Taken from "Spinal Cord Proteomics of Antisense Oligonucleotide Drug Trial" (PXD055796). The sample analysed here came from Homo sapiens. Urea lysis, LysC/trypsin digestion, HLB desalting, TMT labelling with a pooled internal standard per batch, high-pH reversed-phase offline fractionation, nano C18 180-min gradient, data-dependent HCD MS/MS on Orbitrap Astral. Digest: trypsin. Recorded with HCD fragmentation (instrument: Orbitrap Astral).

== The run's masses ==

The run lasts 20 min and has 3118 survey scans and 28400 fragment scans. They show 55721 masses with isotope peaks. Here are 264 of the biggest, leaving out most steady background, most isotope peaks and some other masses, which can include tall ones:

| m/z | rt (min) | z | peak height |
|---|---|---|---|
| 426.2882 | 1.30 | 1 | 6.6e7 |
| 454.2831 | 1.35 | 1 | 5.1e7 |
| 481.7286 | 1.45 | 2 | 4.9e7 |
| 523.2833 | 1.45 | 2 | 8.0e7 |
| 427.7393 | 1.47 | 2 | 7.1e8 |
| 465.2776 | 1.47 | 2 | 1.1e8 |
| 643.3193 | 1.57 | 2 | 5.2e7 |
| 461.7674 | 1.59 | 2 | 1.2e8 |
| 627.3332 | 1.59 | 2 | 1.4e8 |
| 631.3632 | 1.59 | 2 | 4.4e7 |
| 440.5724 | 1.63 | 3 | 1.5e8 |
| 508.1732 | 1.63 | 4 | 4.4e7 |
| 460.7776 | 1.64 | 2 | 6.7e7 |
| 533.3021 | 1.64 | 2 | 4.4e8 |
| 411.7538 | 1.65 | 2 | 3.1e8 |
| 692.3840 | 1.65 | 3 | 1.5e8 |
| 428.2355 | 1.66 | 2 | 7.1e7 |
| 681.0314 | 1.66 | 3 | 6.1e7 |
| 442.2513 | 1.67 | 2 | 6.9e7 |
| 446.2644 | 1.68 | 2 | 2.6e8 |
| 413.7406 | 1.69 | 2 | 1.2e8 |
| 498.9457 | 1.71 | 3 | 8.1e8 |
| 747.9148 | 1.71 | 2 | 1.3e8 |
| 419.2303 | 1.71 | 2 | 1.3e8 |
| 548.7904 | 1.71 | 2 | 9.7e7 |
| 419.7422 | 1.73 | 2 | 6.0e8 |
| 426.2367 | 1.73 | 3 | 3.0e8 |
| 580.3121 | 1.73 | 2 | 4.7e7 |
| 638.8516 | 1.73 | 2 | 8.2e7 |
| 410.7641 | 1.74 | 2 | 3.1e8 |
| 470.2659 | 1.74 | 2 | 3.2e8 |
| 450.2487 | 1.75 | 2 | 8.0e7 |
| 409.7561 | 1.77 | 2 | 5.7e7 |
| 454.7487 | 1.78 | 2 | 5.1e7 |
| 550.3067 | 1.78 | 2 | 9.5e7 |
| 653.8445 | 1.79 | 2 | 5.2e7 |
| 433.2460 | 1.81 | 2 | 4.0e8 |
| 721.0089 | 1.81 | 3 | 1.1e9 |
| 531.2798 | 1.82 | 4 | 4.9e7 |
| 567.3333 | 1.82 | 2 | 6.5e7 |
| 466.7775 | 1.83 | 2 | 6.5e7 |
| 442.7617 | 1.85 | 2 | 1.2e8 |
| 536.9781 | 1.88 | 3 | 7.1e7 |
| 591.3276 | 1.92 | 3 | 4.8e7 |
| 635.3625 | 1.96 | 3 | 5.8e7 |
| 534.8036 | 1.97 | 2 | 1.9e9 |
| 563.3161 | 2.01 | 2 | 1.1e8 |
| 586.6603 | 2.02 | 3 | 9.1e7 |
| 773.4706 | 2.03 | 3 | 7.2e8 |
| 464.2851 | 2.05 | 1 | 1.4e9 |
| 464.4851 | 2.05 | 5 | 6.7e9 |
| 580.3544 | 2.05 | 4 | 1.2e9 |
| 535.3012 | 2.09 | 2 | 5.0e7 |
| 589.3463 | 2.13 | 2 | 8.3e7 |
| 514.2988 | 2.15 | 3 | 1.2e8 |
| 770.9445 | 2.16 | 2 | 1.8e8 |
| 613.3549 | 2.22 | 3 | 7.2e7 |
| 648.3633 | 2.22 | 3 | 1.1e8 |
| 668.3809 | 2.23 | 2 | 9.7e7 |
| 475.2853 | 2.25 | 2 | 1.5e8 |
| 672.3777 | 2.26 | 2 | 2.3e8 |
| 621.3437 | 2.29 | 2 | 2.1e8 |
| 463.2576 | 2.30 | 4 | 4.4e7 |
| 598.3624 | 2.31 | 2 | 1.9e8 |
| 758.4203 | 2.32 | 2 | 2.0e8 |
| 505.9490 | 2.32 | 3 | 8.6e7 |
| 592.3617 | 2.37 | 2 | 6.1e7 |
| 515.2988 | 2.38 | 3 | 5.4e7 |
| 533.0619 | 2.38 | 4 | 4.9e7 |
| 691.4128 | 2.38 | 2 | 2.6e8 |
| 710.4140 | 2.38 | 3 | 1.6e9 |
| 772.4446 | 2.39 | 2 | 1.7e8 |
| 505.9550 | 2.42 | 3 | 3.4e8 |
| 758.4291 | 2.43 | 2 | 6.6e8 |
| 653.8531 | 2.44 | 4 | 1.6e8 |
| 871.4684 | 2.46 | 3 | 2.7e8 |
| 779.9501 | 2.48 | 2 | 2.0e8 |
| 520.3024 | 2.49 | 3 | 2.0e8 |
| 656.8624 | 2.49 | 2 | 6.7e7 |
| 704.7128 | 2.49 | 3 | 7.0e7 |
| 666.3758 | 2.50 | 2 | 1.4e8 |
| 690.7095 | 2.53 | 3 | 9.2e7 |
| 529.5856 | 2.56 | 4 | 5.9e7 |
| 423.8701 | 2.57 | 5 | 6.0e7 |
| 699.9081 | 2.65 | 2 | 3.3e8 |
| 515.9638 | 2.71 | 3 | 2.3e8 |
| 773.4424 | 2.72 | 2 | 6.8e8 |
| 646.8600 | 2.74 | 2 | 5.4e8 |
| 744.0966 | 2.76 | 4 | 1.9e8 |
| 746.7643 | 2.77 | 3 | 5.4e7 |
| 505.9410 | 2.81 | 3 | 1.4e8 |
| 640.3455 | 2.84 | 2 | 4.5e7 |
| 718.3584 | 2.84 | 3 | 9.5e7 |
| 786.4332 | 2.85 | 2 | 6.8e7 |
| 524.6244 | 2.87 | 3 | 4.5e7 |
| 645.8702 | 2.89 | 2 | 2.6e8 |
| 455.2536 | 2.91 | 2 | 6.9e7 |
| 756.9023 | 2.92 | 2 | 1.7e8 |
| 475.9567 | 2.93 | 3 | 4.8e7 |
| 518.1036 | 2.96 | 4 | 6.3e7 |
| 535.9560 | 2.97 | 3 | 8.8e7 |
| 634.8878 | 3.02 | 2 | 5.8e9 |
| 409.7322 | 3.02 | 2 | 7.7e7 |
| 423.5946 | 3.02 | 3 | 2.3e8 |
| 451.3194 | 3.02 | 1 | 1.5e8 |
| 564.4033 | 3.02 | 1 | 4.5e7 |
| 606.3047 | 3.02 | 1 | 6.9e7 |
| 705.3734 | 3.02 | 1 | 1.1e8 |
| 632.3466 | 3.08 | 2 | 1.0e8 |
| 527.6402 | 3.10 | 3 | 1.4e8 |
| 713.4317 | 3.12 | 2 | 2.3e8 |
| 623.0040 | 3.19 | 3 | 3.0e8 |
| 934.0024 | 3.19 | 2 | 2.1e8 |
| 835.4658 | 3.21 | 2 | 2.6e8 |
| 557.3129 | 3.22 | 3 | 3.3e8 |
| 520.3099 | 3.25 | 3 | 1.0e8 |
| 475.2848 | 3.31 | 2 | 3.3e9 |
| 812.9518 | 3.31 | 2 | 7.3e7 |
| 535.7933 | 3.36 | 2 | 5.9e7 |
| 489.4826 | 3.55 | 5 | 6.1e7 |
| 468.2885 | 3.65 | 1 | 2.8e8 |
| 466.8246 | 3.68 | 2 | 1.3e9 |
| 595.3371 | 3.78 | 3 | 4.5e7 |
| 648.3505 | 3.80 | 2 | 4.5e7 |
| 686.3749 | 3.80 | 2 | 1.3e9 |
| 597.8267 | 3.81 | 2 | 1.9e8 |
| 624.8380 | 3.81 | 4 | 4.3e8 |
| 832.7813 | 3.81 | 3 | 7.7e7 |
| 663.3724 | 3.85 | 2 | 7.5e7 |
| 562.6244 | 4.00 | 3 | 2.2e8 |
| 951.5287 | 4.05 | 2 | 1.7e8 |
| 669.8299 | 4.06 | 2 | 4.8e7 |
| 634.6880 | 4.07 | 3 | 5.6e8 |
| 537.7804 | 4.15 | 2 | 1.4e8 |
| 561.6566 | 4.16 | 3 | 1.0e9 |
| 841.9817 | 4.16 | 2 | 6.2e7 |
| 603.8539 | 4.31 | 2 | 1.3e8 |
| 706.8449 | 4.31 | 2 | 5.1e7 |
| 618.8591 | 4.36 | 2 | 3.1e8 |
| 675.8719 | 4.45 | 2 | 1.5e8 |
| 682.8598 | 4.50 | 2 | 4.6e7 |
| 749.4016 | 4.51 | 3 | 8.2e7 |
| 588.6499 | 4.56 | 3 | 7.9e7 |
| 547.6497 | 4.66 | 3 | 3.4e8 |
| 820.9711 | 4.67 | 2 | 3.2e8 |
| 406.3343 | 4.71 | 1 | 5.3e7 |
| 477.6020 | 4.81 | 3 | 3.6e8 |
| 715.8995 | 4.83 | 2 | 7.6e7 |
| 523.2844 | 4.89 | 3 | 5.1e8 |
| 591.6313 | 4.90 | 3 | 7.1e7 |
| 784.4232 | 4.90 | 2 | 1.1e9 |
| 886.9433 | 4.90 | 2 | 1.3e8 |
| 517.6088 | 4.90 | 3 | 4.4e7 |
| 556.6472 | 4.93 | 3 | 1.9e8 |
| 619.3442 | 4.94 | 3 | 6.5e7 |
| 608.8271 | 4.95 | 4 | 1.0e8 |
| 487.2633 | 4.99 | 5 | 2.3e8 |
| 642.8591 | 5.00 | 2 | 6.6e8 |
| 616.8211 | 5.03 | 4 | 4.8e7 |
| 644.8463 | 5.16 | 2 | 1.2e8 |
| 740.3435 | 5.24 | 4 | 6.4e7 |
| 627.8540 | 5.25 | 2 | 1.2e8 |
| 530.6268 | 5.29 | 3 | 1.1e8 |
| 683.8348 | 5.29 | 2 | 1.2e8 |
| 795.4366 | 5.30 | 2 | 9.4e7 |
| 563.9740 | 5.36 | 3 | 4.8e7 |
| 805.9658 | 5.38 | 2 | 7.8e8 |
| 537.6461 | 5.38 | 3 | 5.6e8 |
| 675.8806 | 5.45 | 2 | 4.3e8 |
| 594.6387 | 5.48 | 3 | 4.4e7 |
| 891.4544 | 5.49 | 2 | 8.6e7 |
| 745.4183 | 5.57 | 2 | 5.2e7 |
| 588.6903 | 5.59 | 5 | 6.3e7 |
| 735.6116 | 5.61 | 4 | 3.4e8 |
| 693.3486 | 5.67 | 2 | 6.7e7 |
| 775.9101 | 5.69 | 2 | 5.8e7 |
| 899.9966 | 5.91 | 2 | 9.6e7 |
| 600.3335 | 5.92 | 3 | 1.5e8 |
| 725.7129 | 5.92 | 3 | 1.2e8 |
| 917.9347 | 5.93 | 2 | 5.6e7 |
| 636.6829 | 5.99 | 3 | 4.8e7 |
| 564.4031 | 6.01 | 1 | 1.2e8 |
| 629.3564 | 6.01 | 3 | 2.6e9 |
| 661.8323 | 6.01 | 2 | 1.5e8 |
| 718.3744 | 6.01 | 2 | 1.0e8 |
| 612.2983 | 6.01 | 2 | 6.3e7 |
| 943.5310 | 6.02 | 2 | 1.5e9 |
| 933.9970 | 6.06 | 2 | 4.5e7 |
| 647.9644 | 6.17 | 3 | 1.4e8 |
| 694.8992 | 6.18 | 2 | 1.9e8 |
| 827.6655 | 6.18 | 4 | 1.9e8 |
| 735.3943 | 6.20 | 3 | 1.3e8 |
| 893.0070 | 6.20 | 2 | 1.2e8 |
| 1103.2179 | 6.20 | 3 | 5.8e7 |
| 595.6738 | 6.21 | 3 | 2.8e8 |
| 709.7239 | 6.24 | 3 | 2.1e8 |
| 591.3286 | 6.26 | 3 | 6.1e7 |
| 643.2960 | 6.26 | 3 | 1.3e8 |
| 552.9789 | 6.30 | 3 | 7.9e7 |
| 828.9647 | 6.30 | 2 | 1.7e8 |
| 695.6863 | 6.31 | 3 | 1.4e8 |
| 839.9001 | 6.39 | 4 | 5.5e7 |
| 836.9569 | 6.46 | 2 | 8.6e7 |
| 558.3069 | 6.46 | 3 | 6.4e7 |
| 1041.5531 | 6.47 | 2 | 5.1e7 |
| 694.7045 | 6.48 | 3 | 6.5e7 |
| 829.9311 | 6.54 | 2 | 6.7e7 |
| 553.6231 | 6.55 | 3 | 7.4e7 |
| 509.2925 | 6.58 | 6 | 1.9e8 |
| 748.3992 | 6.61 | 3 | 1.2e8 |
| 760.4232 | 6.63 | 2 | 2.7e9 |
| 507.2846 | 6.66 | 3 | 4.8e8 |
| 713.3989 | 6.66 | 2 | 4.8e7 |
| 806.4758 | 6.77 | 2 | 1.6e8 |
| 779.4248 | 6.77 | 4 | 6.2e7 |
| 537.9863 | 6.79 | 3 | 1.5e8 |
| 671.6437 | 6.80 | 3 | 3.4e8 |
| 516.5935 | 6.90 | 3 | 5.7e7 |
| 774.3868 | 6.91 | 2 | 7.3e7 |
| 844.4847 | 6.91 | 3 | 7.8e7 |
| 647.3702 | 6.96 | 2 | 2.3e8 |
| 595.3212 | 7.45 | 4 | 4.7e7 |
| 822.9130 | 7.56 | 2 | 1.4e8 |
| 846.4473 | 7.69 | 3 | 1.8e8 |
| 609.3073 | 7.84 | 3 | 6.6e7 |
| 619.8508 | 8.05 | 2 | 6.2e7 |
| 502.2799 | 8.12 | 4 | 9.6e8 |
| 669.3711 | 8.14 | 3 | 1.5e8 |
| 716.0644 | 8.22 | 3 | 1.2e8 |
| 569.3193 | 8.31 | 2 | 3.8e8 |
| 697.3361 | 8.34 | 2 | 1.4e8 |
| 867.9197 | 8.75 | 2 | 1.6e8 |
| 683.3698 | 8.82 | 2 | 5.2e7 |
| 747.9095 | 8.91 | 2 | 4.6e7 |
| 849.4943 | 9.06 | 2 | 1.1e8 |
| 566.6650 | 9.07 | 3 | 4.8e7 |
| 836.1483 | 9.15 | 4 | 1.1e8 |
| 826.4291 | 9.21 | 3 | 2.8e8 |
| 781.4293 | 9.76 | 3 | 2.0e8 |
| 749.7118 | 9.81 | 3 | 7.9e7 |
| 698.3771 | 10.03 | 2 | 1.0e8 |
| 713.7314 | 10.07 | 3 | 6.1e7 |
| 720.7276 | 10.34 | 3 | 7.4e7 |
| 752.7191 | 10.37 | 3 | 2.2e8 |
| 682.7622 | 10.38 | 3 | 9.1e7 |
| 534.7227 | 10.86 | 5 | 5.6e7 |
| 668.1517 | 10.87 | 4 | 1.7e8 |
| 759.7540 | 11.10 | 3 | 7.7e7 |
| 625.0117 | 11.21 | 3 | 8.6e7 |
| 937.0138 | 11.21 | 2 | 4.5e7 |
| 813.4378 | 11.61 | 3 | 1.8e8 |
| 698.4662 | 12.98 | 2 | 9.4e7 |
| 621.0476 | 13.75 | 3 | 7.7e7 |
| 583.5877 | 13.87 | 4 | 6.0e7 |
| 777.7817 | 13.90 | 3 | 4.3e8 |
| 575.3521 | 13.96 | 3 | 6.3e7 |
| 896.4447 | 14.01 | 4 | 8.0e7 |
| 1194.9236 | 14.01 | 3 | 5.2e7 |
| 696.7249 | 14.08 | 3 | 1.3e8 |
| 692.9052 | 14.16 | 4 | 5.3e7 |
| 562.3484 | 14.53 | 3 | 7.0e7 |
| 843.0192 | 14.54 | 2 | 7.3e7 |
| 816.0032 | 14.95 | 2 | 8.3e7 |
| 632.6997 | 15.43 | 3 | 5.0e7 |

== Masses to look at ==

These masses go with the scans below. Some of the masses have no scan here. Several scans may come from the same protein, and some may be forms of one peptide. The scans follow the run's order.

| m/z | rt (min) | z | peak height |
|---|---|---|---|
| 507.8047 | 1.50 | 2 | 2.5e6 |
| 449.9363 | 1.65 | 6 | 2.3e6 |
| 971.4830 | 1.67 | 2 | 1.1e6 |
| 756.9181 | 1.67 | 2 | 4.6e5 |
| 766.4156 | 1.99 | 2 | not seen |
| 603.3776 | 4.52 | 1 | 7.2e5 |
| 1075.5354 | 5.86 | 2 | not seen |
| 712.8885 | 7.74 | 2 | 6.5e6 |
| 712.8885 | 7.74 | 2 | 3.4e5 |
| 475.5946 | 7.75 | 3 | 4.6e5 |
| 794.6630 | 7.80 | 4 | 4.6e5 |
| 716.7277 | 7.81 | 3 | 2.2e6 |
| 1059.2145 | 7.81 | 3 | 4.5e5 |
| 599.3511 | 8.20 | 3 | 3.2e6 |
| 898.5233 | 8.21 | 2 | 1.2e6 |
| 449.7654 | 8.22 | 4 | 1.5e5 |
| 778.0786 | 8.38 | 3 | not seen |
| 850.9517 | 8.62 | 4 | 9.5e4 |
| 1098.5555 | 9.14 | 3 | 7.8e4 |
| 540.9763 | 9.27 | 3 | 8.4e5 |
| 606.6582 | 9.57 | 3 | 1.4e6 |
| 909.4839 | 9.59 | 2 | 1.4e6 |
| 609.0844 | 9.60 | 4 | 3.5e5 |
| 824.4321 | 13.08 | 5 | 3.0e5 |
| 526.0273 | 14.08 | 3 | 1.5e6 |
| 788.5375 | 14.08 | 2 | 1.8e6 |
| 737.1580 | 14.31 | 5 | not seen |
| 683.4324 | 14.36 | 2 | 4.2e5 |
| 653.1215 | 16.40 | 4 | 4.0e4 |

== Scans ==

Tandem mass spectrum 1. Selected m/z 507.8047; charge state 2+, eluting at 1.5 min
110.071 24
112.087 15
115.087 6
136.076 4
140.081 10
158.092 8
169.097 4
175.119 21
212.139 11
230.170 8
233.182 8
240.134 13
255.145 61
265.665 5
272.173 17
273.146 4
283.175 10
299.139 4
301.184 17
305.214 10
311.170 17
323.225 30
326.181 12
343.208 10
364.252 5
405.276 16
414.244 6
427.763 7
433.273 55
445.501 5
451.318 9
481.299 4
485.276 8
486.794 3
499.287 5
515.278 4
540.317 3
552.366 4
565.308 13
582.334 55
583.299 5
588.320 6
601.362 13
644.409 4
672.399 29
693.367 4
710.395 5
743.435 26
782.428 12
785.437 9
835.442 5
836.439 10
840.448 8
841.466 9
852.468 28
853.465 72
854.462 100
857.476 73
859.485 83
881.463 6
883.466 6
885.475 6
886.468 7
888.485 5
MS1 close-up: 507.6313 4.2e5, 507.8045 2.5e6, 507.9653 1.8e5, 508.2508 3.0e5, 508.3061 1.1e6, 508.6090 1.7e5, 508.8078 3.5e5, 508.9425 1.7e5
Peaks accounted for:
ion	m/z
y1 +R	175.119
y2 +P	272.173
y3 +A	343.208
y4 +A	414.244
y6 +PA	582.334
b1 +[TMTpro]-Q	433.273
b3 +PA	601.362
b4 +A	672.399
b5 +A	743.435
y1-NH3	158.092
y2-NH3	255.145
y3-NH3	326.181
y6-NH3	565.308
a1	405.276
a4	644.409
prec-NH3++	499.287
PAA internal	240.134
PAAA internal	311.170
immonium R-NH3	112.087
whole tag	305.214
Sequence: [TMTpro]-QPAAAPR
ID confidence: 99%

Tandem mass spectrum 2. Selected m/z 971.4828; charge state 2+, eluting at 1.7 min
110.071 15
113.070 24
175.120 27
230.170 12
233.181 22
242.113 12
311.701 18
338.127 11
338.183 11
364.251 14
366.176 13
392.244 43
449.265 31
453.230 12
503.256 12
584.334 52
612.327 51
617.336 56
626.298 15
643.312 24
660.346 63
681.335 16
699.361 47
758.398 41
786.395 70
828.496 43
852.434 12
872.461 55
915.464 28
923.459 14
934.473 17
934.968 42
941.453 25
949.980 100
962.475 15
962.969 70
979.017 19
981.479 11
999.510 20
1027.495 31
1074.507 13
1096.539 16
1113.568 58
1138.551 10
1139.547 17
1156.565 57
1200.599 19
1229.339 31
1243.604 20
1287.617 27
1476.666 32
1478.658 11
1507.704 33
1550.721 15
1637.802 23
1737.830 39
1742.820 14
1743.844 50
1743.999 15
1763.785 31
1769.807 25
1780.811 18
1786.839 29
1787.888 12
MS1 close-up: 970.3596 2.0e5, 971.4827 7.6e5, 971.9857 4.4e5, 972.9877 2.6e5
Peaks accounted for:
ion	m/z
y1 +R	175.120
y6	660.346
y9 +PGT	915.464
y12 +PGS	1156.565
y13 +S	1243.604
y16 +GYS	1550.721
b1 +[TMTpro]-S	392.244
b2 +G	449.265
b3 +Y	612.327
b4 +S	699.361
b5 +S	786.395
b8 +PGS	1027.495
y6-NH3	643.312
y12-H2O	1138.551
y12-NH3	1139.547
y15-NH3	1476.666
a1	364.251
a3	584.334
a5	758.398
a8	999.510
prec-H2O++	962.475
prec-NH3++	962.969
SPG internal	242.113
Sequence: [TMTpro]-SGYSSPGSPGTPGSR[Deamidated]SR
ID confidence: 90%

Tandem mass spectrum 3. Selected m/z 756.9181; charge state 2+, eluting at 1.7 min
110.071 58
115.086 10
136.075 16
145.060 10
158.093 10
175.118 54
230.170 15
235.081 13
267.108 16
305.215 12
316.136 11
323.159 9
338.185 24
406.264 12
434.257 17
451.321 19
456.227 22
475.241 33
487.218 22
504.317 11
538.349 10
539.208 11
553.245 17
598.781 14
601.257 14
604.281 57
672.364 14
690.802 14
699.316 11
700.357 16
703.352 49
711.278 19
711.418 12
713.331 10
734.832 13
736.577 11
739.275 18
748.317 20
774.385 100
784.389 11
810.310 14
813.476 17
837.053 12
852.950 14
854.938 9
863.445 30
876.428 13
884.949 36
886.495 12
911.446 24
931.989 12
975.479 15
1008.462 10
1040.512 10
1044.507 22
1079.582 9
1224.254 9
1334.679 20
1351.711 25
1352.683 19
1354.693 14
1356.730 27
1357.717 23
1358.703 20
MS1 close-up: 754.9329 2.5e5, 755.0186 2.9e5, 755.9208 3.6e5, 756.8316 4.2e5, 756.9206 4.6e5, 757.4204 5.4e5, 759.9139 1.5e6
Peaks accounted for:
ion	m/z
y1 +K[TMTpro]	451.321
y2 +S	538.349
y4 +FQ	813.476
y6 +HE	1079.582
b1 +[TMTpro]-E	434.257
b3 +HE	700.357
b5 +FQ	975.479
b6-H2O	1044.507
a1	406.264
a3	672.364
immonium H	110.071
whole tag	305.215
Sequence: [TMTpro]-EHEFQSK[TMTpro]
ID confidence: 85%

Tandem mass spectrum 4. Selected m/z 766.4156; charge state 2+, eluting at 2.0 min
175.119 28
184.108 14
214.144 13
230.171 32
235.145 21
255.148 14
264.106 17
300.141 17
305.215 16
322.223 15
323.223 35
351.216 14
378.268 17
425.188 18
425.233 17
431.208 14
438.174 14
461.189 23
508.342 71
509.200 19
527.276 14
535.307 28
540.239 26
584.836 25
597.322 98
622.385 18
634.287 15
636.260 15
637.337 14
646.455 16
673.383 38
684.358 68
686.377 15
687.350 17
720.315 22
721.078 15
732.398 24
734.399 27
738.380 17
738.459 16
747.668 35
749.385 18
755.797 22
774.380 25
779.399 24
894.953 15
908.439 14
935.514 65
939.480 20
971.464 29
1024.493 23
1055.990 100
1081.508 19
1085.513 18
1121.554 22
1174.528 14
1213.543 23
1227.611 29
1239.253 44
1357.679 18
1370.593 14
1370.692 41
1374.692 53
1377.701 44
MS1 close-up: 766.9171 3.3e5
Peaks accounted for:
ion	m/z
y2 +GK[TMTpro]	508.342
y3 +N	622.385
y6 +SPE	935.514
b2 +[TMTpro]-YE	597.322
b3 +S	684.358
b6 +PEN	1024.493
b7 +G	1081.508
y4-NH3	734.399
whole tag	305.215
Sequence: [TMTpro]-YESPENGK[TMTpro]
ID confidence: 98%

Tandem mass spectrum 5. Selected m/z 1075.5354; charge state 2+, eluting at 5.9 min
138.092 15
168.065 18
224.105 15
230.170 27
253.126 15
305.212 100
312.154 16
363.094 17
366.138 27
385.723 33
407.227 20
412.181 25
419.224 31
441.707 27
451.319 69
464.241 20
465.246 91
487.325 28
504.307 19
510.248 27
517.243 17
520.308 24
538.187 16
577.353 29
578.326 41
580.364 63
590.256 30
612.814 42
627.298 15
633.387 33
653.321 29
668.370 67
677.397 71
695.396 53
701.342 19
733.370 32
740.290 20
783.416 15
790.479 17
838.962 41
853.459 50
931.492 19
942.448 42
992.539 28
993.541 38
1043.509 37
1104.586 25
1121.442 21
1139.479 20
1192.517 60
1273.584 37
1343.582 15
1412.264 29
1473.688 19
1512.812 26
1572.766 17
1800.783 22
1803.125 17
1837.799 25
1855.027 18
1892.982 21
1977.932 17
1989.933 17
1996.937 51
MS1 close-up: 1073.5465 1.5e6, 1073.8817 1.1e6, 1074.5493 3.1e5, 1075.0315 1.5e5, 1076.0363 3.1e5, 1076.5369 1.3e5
Peaks accounted for:
ion	m/z
y1 +K[TMTpro]	451.319
y2 +E	580.364
y3 +D	695.396
y5 +C[Carbamidomethyl]S	942.448
y6 +T	1043.509
y10	1473.688
y11 +V	1572.766
b1 +[TMTpro]-C[Carbamidomethyl]	465.246
b2 +I	578.326
b3 +V	677.397
b4 +L	790.479
b6 +SD	992.539
y9-NH3	1343.582
C[Carbamidomethyl]SD internal	363.094
whole tag	305.212
Sequence: [TMTpro]-C[Carbamidomethyl]IVLSDDTC[Carbamidomethyl]SDEK[TMTpro]
ID confidence: 99%

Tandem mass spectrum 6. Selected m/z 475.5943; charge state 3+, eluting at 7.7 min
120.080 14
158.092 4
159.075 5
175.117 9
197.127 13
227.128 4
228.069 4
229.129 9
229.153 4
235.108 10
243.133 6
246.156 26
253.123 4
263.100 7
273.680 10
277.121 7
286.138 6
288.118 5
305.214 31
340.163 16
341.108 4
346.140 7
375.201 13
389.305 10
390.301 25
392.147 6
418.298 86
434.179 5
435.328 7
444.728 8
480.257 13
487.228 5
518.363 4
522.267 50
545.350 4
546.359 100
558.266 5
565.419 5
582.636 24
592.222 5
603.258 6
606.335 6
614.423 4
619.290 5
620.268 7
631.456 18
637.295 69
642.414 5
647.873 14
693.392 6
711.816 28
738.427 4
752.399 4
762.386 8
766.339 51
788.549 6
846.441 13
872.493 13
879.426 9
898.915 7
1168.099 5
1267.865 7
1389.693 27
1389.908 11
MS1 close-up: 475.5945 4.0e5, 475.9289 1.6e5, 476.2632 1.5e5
Peaks accounted for:
ion	m/z
y1 +R	175.117
y2 +A	246.156
y3 +E	375.201
y4 +F	522.267
y5 +D	637.295
y6 +E	766.339
y7 +I	879.426
b1 +[TMTpro]-L	418.298
b2 +Q	546.359
y1-NH3	158.092
y2-NH3	229.129
y4-NH3++	253.123
y5-H2O	619.290
y5-NH3	620.268
b3-NH3	642.414
a1	390.301
a2	518.363
a3	631.456
IE internal	243.133
FE internal	277.121
EDF internal	392.147
immonium F	120.080
whole tag	305.214
Sequence: [TMTpro]-LQIEDFEAR
ID confidence: 99%

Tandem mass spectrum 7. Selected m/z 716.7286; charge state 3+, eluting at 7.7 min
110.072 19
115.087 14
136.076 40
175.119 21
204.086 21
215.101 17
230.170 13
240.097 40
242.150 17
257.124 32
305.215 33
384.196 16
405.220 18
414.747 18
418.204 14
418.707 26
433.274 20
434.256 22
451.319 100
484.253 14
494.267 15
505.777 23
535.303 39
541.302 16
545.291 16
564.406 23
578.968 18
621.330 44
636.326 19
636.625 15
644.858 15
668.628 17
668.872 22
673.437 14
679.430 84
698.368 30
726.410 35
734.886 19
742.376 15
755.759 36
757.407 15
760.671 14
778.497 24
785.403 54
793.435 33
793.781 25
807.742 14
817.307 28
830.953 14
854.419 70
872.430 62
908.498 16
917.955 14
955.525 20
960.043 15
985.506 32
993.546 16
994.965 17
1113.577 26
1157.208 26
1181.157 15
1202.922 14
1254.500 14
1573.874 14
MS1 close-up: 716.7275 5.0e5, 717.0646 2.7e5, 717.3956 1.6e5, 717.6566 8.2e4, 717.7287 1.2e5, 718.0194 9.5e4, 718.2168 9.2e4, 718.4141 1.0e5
Peaks accounted for:
ion	m/z
y1 +K[TMTpro]	451.319
y2 +I	564.406
y3 +D	679.430
y4 +V	778.497
b1 +[TMTpro]-E	434.256
b2 +T	535.303
b3 +Y	698.368
b4 +S	785.403
b5 +S	872.430
b6 +L	985.506
b7 +Q	1113.577
b5-H2O	854.419
a4	757.407
immonium Y	136.076
whole tag	305.215
Sequence: [TMTpro]-ETYSSLQQEVDIK[TMTpro]
ID confidence: 99%

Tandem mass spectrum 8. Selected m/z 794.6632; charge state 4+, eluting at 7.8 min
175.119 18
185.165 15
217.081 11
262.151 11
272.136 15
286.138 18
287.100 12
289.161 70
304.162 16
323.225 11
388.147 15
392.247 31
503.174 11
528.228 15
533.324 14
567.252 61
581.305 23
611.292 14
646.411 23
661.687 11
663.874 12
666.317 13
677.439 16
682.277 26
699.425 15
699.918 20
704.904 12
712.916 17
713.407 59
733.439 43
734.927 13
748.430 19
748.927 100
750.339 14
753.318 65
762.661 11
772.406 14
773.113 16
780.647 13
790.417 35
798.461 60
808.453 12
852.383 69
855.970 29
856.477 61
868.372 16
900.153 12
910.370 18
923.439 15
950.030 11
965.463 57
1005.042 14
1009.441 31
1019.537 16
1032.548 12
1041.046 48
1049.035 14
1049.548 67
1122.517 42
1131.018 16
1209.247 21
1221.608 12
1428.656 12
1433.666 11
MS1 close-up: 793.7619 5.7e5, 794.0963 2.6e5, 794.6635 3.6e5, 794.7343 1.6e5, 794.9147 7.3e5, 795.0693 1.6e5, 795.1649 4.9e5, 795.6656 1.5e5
Peaks accounted for:
ion	m/z
y1 +R	175.119
y2 +N	289.161
y4 +YD	567.252
y5 +D	682.277
y6 +A	753.318
y7 +V	852.383
y8 +I	965.463
b1 +[TMTpro]-S	392.247
b10++	663.874
b11++ +V	713.407
b12++ +A	748.927
b13++ +V	798.461
b14++ +D	855.970
b18++	1049.548
y2-NH3	272.136
DT internal	217.081
AVD internal	286.138
NGD internal	287.100
DTNG internal	388.147
Sequence: [TMTpro]-SPGQLQRPTGVAVDTNGDIIVADYDNR
ID confidence: 99%

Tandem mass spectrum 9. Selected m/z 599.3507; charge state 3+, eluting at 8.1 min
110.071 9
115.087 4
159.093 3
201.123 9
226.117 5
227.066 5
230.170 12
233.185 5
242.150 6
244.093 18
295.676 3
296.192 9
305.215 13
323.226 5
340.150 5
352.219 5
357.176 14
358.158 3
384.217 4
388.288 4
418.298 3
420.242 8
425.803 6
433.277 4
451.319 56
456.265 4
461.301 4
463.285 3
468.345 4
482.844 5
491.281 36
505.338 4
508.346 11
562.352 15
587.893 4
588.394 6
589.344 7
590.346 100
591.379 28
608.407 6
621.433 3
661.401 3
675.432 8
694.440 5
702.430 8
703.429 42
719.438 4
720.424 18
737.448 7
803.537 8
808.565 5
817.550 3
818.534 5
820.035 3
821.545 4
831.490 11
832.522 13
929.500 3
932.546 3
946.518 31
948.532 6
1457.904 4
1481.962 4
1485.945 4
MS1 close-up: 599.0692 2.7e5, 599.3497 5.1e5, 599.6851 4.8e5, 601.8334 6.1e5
Peaks accounted for:
ion	m/z
y1 +K[TMTpro]	451.319
y2 +R[Deamidated]	608.407
y3 +E	737.448
b1 +[TMTpro]-D	420.242
b2 +A	491.281
b3 +V	590.346
b4 +I	703.429
b5 +Q	831.490
b6 +D	946.518
y2-NH3	591.379
y2-NH3++	296.192
y3-H2O	719.438
y3-NH3	720.424
y4-H2O	832.522
y5-NH3	948.532
b6-NH3	929.500
a2	463.285
a3	562.352
a4	675.432
IQ internal	242.150
QD internal	244.093
IQD internal	357.176
whole tag	305.215
Sequence: [TMTpro]-DAVIQDLER[Deamidated]K[TMTpro]
ID confidence: 90%

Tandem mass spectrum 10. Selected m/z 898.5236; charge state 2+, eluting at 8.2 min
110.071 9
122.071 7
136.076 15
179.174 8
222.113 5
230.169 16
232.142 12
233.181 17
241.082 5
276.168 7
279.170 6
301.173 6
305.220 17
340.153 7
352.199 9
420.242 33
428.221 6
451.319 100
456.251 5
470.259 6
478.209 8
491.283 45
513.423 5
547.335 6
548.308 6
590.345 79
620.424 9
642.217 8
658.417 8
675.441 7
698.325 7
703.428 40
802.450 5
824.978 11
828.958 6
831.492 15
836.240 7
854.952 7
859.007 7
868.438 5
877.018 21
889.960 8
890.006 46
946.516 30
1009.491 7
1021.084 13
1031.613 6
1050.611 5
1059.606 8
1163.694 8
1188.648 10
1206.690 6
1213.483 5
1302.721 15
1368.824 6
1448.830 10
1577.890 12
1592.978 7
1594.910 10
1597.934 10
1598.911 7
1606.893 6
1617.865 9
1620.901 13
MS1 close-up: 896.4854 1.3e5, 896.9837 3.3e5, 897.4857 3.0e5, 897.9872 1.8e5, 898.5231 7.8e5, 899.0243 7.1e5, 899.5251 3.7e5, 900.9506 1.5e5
Same neutral mass as scan 9, at another charge and at about the same time. Shared peaks include that scan's b1, b2, b3, b4, b5, b6 and y1.
Peaks accounted for:
ion	m/z
y1 +K[TMTpro]	451.319
y7	1206.690
b1 +[TMTpro]-D	420.242
b2 +A	491.283
b3 +V	590.345
b4 +I	703.428
b5 +Q	831.492
b6 +D	946.516
b7 +L	1059.606
b8 +E	1188.648
a4	675.441
prec-NH3++	890.006
IQDL internal	470.259
Sequence: [TMTpro]-DAVIQDLER[Deamidated]K[TMTpro]
ID confidence: 90%

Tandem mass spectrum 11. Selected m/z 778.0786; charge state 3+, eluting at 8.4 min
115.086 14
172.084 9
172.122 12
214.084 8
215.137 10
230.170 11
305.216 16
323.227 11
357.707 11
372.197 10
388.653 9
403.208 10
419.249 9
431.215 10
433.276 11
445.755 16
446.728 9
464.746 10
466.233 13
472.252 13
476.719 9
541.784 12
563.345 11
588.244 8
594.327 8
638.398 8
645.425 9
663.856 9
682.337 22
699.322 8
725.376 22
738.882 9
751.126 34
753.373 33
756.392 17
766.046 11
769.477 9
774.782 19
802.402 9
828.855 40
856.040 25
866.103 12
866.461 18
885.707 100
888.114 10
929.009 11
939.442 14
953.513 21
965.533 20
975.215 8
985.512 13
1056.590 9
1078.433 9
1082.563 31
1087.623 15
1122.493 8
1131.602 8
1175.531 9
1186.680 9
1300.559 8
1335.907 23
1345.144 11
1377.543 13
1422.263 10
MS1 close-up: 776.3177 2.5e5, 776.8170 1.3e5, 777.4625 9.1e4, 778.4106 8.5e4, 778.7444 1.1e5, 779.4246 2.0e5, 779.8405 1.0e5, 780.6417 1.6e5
Peaks accounted for:
ion	m/z
y9++	464.746
y10 +G	985.512
y11 +P	1082.563
y11++	541.784
b3 +[TMTpro]-DDF	682.337
b4 +A	753.373
b5 +L	866.461
b6 +V	965.533
y7-H2O	756.392
y14-NH3++	725.376
whole tag	305.216
Sequence: [TMTpro]-DDFALVQ[Deamidated]RPGPGLSQEAAR
ID confidence: 65%

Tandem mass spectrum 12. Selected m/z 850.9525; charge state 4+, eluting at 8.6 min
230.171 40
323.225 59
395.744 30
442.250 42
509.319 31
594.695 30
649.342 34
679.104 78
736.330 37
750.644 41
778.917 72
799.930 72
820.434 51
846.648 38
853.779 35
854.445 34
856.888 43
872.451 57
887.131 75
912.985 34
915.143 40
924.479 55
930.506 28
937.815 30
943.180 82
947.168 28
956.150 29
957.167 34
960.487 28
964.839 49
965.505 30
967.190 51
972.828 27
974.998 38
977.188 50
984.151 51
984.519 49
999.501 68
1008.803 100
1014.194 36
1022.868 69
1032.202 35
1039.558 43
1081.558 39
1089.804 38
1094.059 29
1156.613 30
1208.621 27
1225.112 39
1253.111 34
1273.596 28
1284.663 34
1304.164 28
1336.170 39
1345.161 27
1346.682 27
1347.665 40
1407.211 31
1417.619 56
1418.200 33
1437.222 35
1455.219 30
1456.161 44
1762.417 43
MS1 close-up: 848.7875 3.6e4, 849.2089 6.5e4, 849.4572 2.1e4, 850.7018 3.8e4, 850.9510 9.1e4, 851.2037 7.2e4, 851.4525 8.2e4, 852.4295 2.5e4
Peaks accounted for: none
Sequence: no reliable match

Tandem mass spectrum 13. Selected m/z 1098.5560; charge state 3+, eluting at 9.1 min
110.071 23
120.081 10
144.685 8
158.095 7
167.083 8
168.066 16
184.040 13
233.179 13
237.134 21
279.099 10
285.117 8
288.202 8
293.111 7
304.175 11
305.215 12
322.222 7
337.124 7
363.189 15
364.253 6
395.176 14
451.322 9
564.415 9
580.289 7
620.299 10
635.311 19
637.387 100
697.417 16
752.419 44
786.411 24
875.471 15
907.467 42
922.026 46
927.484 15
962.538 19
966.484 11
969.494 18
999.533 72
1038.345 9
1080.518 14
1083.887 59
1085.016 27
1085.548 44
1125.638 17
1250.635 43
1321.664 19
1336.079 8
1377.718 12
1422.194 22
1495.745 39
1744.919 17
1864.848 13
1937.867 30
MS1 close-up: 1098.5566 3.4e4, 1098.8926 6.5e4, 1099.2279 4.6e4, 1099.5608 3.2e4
Peaks accounted for:
ion	m/z
y1 +K[TMTpro]	451.322
y3 +GE	637.387
y4 +D	752.419
y6 +PL	962.538
y13	1744.919
y20++	1250.635
b6	966.484
b7 +N	1080.518
b17++	1085.016
b23++	1422.194
y14-H2O++	907.467
immonium F	120.081
whole tag	305.215
Sequence: [TMTpro]-FNIDGN[Deamidated]NERPSPPPNVDYPLDGEK[TMTpro]
ID confidence: 55%
Alternatives: [TMTpro]-FN[Deamidated]IDGNNERPSPPPNVDYPLDGEK[TMTpro] - 15%; [TMTpro]-FNIDGNN[Deamidated]ERPSPPPNVDYPLDGEK[TMTpro] - 5%

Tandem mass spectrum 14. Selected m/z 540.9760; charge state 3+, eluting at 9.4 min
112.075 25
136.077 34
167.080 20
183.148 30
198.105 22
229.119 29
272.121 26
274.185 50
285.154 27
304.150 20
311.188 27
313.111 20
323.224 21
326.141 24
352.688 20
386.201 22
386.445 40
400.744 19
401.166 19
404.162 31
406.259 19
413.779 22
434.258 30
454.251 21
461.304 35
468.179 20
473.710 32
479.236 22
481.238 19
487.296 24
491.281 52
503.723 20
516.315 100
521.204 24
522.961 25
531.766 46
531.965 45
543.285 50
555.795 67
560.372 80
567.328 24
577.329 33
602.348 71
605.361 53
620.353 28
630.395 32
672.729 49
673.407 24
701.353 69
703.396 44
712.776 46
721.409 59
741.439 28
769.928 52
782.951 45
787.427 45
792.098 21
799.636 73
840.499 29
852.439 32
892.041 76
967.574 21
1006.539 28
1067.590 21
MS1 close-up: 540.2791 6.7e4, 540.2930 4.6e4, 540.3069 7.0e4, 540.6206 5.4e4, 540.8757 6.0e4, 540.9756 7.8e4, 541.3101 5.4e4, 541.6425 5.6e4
Peaks accounted for:
ion	m/z
y2 +VR	274.185
y4 +LE	516.315
y7 +DGV	787.427
b1 +[TMTpro]-E	434.258
b3 +VS	620.353
b4 +T	721.409
b7 +LDG	1006.539
y3-NH3	386.201
b3-H2O	602.348
b4-H2O	703.396
a1	406.259
Sequence: [TMTpro]-EVSTLDGVLEVR
ID confidence: 99%

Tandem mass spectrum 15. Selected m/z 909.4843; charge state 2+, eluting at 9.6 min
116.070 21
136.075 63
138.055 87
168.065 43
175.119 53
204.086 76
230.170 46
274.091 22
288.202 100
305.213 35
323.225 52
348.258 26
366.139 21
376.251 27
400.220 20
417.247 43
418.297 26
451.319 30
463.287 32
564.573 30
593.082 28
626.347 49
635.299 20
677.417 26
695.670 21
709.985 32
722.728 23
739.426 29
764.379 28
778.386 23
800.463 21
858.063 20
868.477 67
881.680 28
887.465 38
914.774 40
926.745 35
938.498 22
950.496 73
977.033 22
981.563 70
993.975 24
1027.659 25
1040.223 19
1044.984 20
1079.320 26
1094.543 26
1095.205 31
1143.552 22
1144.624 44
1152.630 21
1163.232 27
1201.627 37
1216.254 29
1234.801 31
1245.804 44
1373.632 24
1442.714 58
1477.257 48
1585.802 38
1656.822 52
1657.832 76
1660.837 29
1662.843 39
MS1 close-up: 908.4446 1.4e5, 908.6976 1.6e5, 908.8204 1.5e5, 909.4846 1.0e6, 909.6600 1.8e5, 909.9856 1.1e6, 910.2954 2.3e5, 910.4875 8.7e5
Peaks accounted for:
ion	m/z
y1 +R	175.119
y2 +I	288.202
y3 +E	417.247
y7	950.496
y11	1442.714
b1 +[TMTpro]-A	376.251
b2 +S	463.287
b3 +Y	626.347
b4 +L	739.426
b5 +E	868.477
b6 +I	981.563
b7 +Y	1144.624
y3-NH3	400.220
a1	348.258
immonium Y	136.075
whole tag	305.213
Sequence: [TMTpro]-ASYLEIYQEEIR
ID confidence: 99%

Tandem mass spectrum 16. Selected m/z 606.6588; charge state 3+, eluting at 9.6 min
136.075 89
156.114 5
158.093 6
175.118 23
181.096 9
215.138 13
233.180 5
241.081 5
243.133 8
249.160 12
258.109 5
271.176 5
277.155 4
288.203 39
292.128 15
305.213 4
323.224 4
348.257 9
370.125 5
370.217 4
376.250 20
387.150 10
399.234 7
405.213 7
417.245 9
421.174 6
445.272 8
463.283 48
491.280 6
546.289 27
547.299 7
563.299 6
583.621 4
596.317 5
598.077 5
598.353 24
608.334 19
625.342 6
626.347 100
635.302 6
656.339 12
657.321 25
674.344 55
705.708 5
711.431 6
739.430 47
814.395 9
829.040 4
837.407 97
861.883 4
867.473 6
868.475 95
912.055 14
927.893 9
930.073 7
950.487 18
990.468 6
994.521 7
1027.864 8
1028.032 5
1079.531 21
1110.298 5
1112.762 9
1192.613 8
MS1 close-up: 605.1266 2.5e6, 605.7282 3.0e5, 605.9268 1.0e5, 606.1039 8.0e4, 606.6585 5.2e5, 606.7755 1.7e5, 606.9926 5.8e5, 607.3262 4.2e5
The same neutral mass as scan 15, at another charge and at about the same time. Recurring here: that scan's b2, b3, b4, b5, y1, y2, y3 and y7.
Peaks accounted for:
ion	m/z
y1 +R	175.118
y2 +I	288.203
y3 +E	417.245
y4 +E	546.289
y5 +Q	674.344
y6 +Y	837.407
y7 +I	950.487
y8 +E	1079.531
y9 +L	1192.613
b1 +[TMTpro]-A	376.250
b2 +S	463.283
b3 +Y	626.347
b4 +L	739.430
b5 +E	868.475
y1-NH3	158.093
y2-NH3	271.176
y3-H2O	399.234
y5-H2O	656.339
y5-NH3	657.321
b2-H2O	445.272
b3-H2O	608.334
a1	348.257
a3	598.353
a4	711.431
LE-CO internal	215.138
LE internal	243.133
YL-CO internal	249.160
QE internal	258.109
YL internal	277.155
YQ internal	292.128
QEE internal	387.150
IYQ internal	405.213
YQE internal	421.174
immonium Y	136.075
whole tag	305.213
Sequence: [TMTpro]-ASYLEIYQEEIR
ID confidence: 99%

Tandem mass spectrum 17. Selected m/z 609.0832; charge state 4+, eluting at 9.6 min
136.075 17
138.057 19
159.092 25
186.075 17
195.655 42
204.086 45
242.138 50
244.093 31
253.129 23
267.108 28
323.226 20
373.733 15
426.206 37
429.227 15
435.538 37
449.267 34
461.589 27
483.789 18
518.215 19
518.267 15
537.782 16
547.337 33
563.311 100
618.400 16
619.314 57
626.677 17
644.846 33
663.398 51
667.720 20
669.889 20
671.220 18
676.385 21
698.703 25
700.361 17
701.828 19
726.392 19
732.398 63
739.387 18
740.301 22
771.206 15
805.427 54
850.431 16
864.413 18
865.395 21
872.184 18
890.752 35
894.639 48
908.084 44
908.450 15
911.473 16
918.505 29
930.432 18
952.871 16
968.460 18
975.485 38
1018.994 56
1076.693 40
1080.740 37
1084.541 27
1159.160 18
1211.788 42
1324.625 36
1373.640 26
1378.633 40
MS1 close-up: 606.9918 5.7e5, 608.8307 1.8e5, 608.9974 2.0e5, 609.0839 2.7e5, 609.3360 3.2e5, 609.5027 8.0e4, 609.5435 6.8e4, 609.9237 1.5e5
Peaks accounted for:
ion	m/z
y3 +PDK[TMTpro]	663.398
y7++	563.311
y8++ +Y	644.846
b2 +[TMTpro]-EL	547.337
b3 +Q[Deamidated]	676.385
b4 +E	805.427
b5 +L	918.505
y5-H2O	911.473
y9-NH3++	700.361
immonium Y	136.075
Sequence: [TMTpro]-ELQ[Deamidated]ELVQYPVEHPDK[TMTpro]
ID confidence: 99%

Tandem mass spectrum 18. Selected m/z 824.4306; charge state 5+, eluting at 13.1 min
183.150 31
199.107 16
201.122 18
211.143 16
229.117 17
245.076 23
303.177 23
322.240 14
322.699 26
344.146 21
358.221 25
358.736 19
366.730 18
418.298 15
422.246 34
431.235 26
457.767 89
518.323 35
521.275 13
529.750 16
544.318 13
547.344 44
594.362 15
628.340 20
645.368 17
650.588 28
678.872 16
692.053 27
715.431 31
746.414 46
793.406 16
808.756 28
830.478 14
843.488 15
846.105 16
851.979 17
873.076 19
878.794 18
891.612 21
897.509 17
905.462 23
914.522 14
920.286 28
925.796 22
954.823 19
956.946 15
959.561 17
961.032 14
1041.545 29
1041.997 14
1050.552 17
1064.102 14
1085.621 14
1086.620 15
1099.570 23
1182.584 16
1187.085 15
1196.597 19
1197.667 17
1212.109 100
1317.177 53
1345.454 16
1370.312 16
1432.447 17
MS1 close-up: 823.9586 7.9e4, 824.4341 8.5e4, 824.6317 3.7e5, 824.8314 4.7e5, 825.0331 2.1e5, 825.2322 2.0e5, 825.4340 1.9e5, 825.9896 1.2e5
Peaks accounted for:
ion	m/z
y2 +QR	303.177
y3 +Q	431.235
y4 +L	544.318
y5 +T	645.368
y6 +T	746.414
y17++	1041.545
y20++ +PED	1212.109
y21+++ +L	846.105
y22++ +P	1317.177
b1 +[TMTpro]-I	418.298
b2 +E	547.344
b4 +PA	715.431
b5 +Q	843.488
b6 +A	914.522
y5-NH3	628.340
VDE internal	344.146
Sequence: [TMTpro]-IEPAQAVDEVEPLPEDYYTRPVNLTEVTTLQQR
ID confidence: 90%

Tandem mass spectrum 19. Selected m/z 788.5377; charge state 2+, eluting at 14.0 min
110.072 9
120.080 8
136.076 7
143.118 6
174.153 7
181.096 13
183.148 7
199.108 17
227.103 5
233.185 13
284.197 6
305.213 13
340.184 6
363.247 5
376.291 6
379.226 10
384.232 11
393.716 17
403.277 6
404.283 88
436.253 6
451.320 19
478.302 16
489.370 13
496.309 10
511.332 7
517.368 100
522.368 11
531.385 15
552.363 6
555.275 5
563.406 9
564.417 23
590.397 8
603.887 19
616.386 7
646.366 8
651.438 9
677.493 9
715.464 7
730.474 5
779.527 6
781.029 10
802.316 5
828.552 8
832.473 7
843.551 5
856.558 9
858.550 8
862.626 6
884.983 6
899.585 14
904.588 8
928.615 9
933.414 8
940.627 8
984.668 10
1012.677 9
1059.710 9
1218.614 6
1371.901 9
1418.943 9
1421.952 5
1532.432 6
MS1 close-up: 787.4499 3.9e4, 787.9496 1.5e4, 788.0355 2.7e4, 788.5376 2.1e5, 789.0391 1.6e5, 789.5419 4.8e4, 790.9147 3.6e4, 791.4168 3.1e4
Peaks accounted for:
ion	m/z
y1 +K[TMTpro]	451.320
y3 +LL	677.493
y7	1059.710
b1 +[TMTpro]-V	404.283
b2 +I	517.368
b4 +PT	715.464
b5 +L	828.552
b6 +A	899.585
b7 +L	1012.677
a1	376.291
a2	489.370
prec-H2O++	779.527
whole tag	305.213
Sequence: [TMTpro]-VIPTLALLK[TMTpro]
ID confidence: 99%

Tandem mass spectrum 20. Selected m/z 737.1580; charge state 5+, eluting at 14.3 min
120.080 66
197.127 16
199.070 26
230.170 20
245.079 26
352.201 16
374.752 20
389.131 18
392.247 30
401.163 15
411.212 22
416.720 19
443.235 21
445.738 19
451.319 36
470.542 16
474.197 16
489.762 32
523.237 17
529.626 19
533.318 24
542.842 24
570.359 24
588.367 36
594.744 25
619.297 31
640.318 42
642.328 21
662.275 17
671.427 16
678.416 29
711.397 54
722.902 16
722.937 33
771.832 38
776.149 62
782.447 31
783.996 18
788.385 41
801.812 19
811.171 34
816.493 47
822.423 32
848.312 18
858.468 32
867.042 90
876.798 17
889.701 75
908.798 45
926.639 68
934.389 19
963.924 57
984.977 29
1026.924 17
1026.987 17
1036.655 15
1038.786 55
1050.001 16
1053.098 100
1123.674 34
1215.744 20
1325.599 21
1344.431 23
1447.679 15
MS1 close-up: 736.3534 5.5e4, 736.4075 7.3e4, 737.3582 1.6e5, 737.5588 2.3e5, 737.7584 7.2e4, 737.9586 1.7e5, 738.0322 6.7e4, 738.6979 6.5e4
Peaks accounted for:
ion	m/z
y1 +K[TMTpro]	451.319
y3 +EM	711.397
y4 +F	858.468
b1 +[TMTpro]-S	392.247
b3 +PV	588.367
b11	1447.679
b3-H2O	570.359
immonium F	120.080
Sequence: [TMTpro]-SPVDESGDEVQYGDVPVENGMAPFFEMK[TMTpro]
ID confidence: 60%

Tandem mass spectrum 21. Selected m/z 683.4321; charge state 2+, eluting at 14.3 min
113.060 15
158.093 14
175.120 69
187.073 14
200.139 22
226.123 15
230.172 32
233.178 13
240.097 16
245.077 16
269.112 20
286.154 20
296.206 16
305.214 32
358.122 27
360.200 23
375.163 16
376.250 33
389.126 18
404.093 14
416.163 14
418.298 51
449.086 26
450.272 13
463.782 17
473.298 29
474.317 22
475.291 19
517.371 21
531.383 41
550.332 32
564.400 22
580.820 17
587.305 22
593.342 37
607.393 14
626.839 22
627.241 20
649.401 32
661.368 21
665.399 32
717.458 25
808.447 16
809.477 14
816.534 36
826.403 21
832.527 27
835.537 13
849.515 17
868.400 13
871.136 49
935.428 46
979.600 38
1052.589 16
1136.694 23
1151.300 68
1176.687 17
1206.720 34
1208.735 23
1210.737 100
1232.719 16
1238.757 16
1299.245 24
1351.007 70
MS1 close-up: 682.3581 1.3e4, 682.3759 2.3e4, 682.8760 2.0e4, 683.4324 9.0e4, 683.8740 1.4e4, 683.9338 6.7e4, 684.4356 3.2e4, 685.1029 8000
Peaks accounted for:
ion	m/z
y1 +R	175.120
y4 +YVI	550.332
y5 +V	649.401
b1 +[TMTpro]-L	418.298
b2 +L	531.383
b3 +W	717.458
b4 +V	816.534
b5 +Y	979.600
y1-NH3	158.093
VYVI internal	475.291
whole tag	305.214
Sequence: [TMTpro]-LLWVYVIR
ID confidence: 99%

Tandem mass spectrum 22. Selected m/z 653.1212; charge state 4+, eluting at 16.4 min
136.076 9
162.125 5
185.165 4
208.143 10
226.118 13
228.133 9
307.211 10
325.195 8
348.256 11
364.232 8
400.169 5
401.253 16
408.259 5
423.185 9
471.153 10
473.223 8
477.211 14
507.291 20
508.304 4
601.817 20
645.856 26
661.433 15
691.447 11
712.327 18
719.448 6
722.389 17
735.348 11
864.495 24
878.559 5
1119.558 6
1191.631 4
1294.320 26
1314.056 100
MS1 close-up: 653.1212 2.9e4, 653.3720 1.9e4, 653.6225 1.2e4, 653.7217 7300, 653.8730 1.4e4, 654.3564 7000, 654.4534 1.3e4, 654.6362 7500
Peaks accounted for:
ion	m/z
y9	1191.631
y10++ +V	645.856
y14++	864.495
b2 +[TMTpro]-MA	507.291
b4 +VL	719.448
a1	408.259
immonium Y	136.076
Sequence: [TMTpro]-MAVLYPQVIVDHPFFFLIR
ID confidence: 90%

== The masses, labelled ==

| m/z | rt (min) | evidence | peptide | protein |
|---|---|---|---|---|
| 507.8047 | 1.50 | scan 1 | [TMTpro]-QPAAAPR | MAPT |
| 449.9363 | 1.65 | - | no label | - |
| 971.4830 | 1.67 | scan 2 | [TMTpro]-SGYSSPGSPGTPGSR[Deamidated]SR | MAPT |
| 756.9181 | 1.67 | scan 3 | [TMTpro]-EHEFQSK[TMTpro] | ATP6V1G2 |
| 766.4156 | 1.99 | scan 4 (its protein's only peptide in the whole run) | [TMTpro]-YESPENGK[TMTpro] | MNDA (rests on one peptide) |
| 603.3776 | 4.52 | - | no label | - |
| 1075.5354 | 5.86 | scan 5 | [TMTpro]-C[Carbamidomethyl]IVLSDDTC[Carbamidomethyl]SDEK[TMTpro] | VCP |
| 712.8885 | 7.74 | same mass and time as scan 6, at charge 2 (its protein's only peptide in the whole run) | [TMTpro]-LQIEDFEAR | NDUFA13 (rests on one peptide) |
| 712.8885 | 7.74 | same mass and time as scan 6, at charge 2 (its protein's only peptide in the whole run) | [TMTpro]-LQIEDFEAR | NDUFA13 (rests on one peptide) |
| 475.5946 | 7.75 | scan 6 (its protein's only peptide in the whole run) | [TMTpro]-LQIEDFEAR | NDUFA13 (rests on one peptide) |
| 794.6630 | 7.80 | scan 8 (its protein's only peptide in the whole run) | [TMTpro]-SPGQLQRPTGVAVDTNGDIIVADYDNR | TRIM3 (rests on one peptide) |
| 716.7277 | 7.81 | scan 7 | [TMTpro]-ETYSSLQQEVDIK[TMTpro] | KIF3B |
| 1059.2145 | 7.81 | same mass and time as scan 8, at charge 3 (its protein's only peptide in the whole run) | [TMTpro]-SPGQLQRPTGVAVDTNGDIIVADYDNR | TRIM3 (rests on one peptide) |
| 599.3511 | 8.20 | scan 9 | [TMTpro]-DAVIQDLER[Deamidated]K[TMTpro] | PALLD |
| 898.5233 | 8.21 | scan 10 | [TMTpro]-DAVIQDLER[Deamidated]K[TMTpro] | PALLD |
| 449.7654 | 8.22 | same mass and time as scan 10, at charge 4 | [TMTpro]-DAVIQDLER[Deamidated]K[TMTpro] | PALLD |
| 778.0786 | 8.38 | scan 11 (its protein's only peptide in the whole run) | [TMTpro]-DDFALVQ[Deamidated]RPGPGLSQEAAR (uncertain) | CC2D1A, if the peptide is right (rests on one peptide) |
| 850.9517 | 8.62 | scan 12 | no label | - |
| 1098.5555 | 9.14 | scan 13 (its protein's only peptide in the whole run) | [TMTpro]-FNIDGN[Deamidated]NERPSPPPNVDYPLDGEK[TMTpro] (uncertain) | ACTR10, if the peptide is right (rests on one peptide) |
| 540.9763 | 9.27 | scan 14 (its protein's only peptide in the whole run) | [TMTpro]-EVSTLDGVLEVR | SLC30A6 (rests on one peptide) |
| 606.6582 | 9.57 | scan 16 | [TMTpro]-ASYLEIYQEEIR | KIF3B (or a close relative) |
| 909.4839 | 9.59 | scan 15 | [TMTpro]-ASYLEIYQEEIR | KIF3B (or a close relative) |
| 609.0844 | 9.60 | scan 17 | [TMTpro]-ELQ[Deamidated]ELVQYPVEHPDK[TMTpro] | VCP |
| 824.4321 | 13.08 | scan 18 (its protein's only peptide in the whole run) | [TMTpro]-IEPAQAVDEVEPLPEDYYTRPVNLTEVTTLQQR | DCTN4 (rests on one peptide) |
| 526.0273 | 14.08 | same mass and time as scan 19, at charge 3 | [TMTpro]-VIPTLALLK[TMTpro] | TXNDC9 |
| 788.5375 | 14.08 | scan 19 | [TMTpro]-VIPTLALLK[TMTpro] | TXNDC9 |
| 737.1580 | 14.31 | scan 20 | [TMTpro]-SPVDESGDEVQYGDVPVENGMAPFFEMK[TMTpro] (uncertain) | PALLD, if the peptide is right |
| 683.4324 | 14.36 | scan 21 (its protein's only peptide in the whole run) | [TMTpro]-LLWVYVIR | FRYL (rests on one peptide) |
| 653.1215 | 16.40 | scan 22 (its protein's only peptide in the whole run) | [TMTpro]-MAVLYPQVIVDHPFFFLIR | SERPINI1 (rests on one peptide) |

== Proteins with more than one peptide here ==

- Scans 1 and 2: 2 peptides of Microtubule-associated protein tau (MAPT, P10636). These scans cover residues 358-364 and 512-528 of its 758 residues.
- Scans 5 and 17: 2 peptides of Transitional endoplasmic reticulum ATPase (VCP, P55072). These scans cover residues 69-81 and 488-502 of its 806 residues.
- Scans 7, 15 and 16: 2 peptides of Kinesin-like protein KIF3B (KIF3B, O15066). These scans cover residues 142-153 and 525-537 of its 747 residues. 1 of the peptides could also come from a close relative.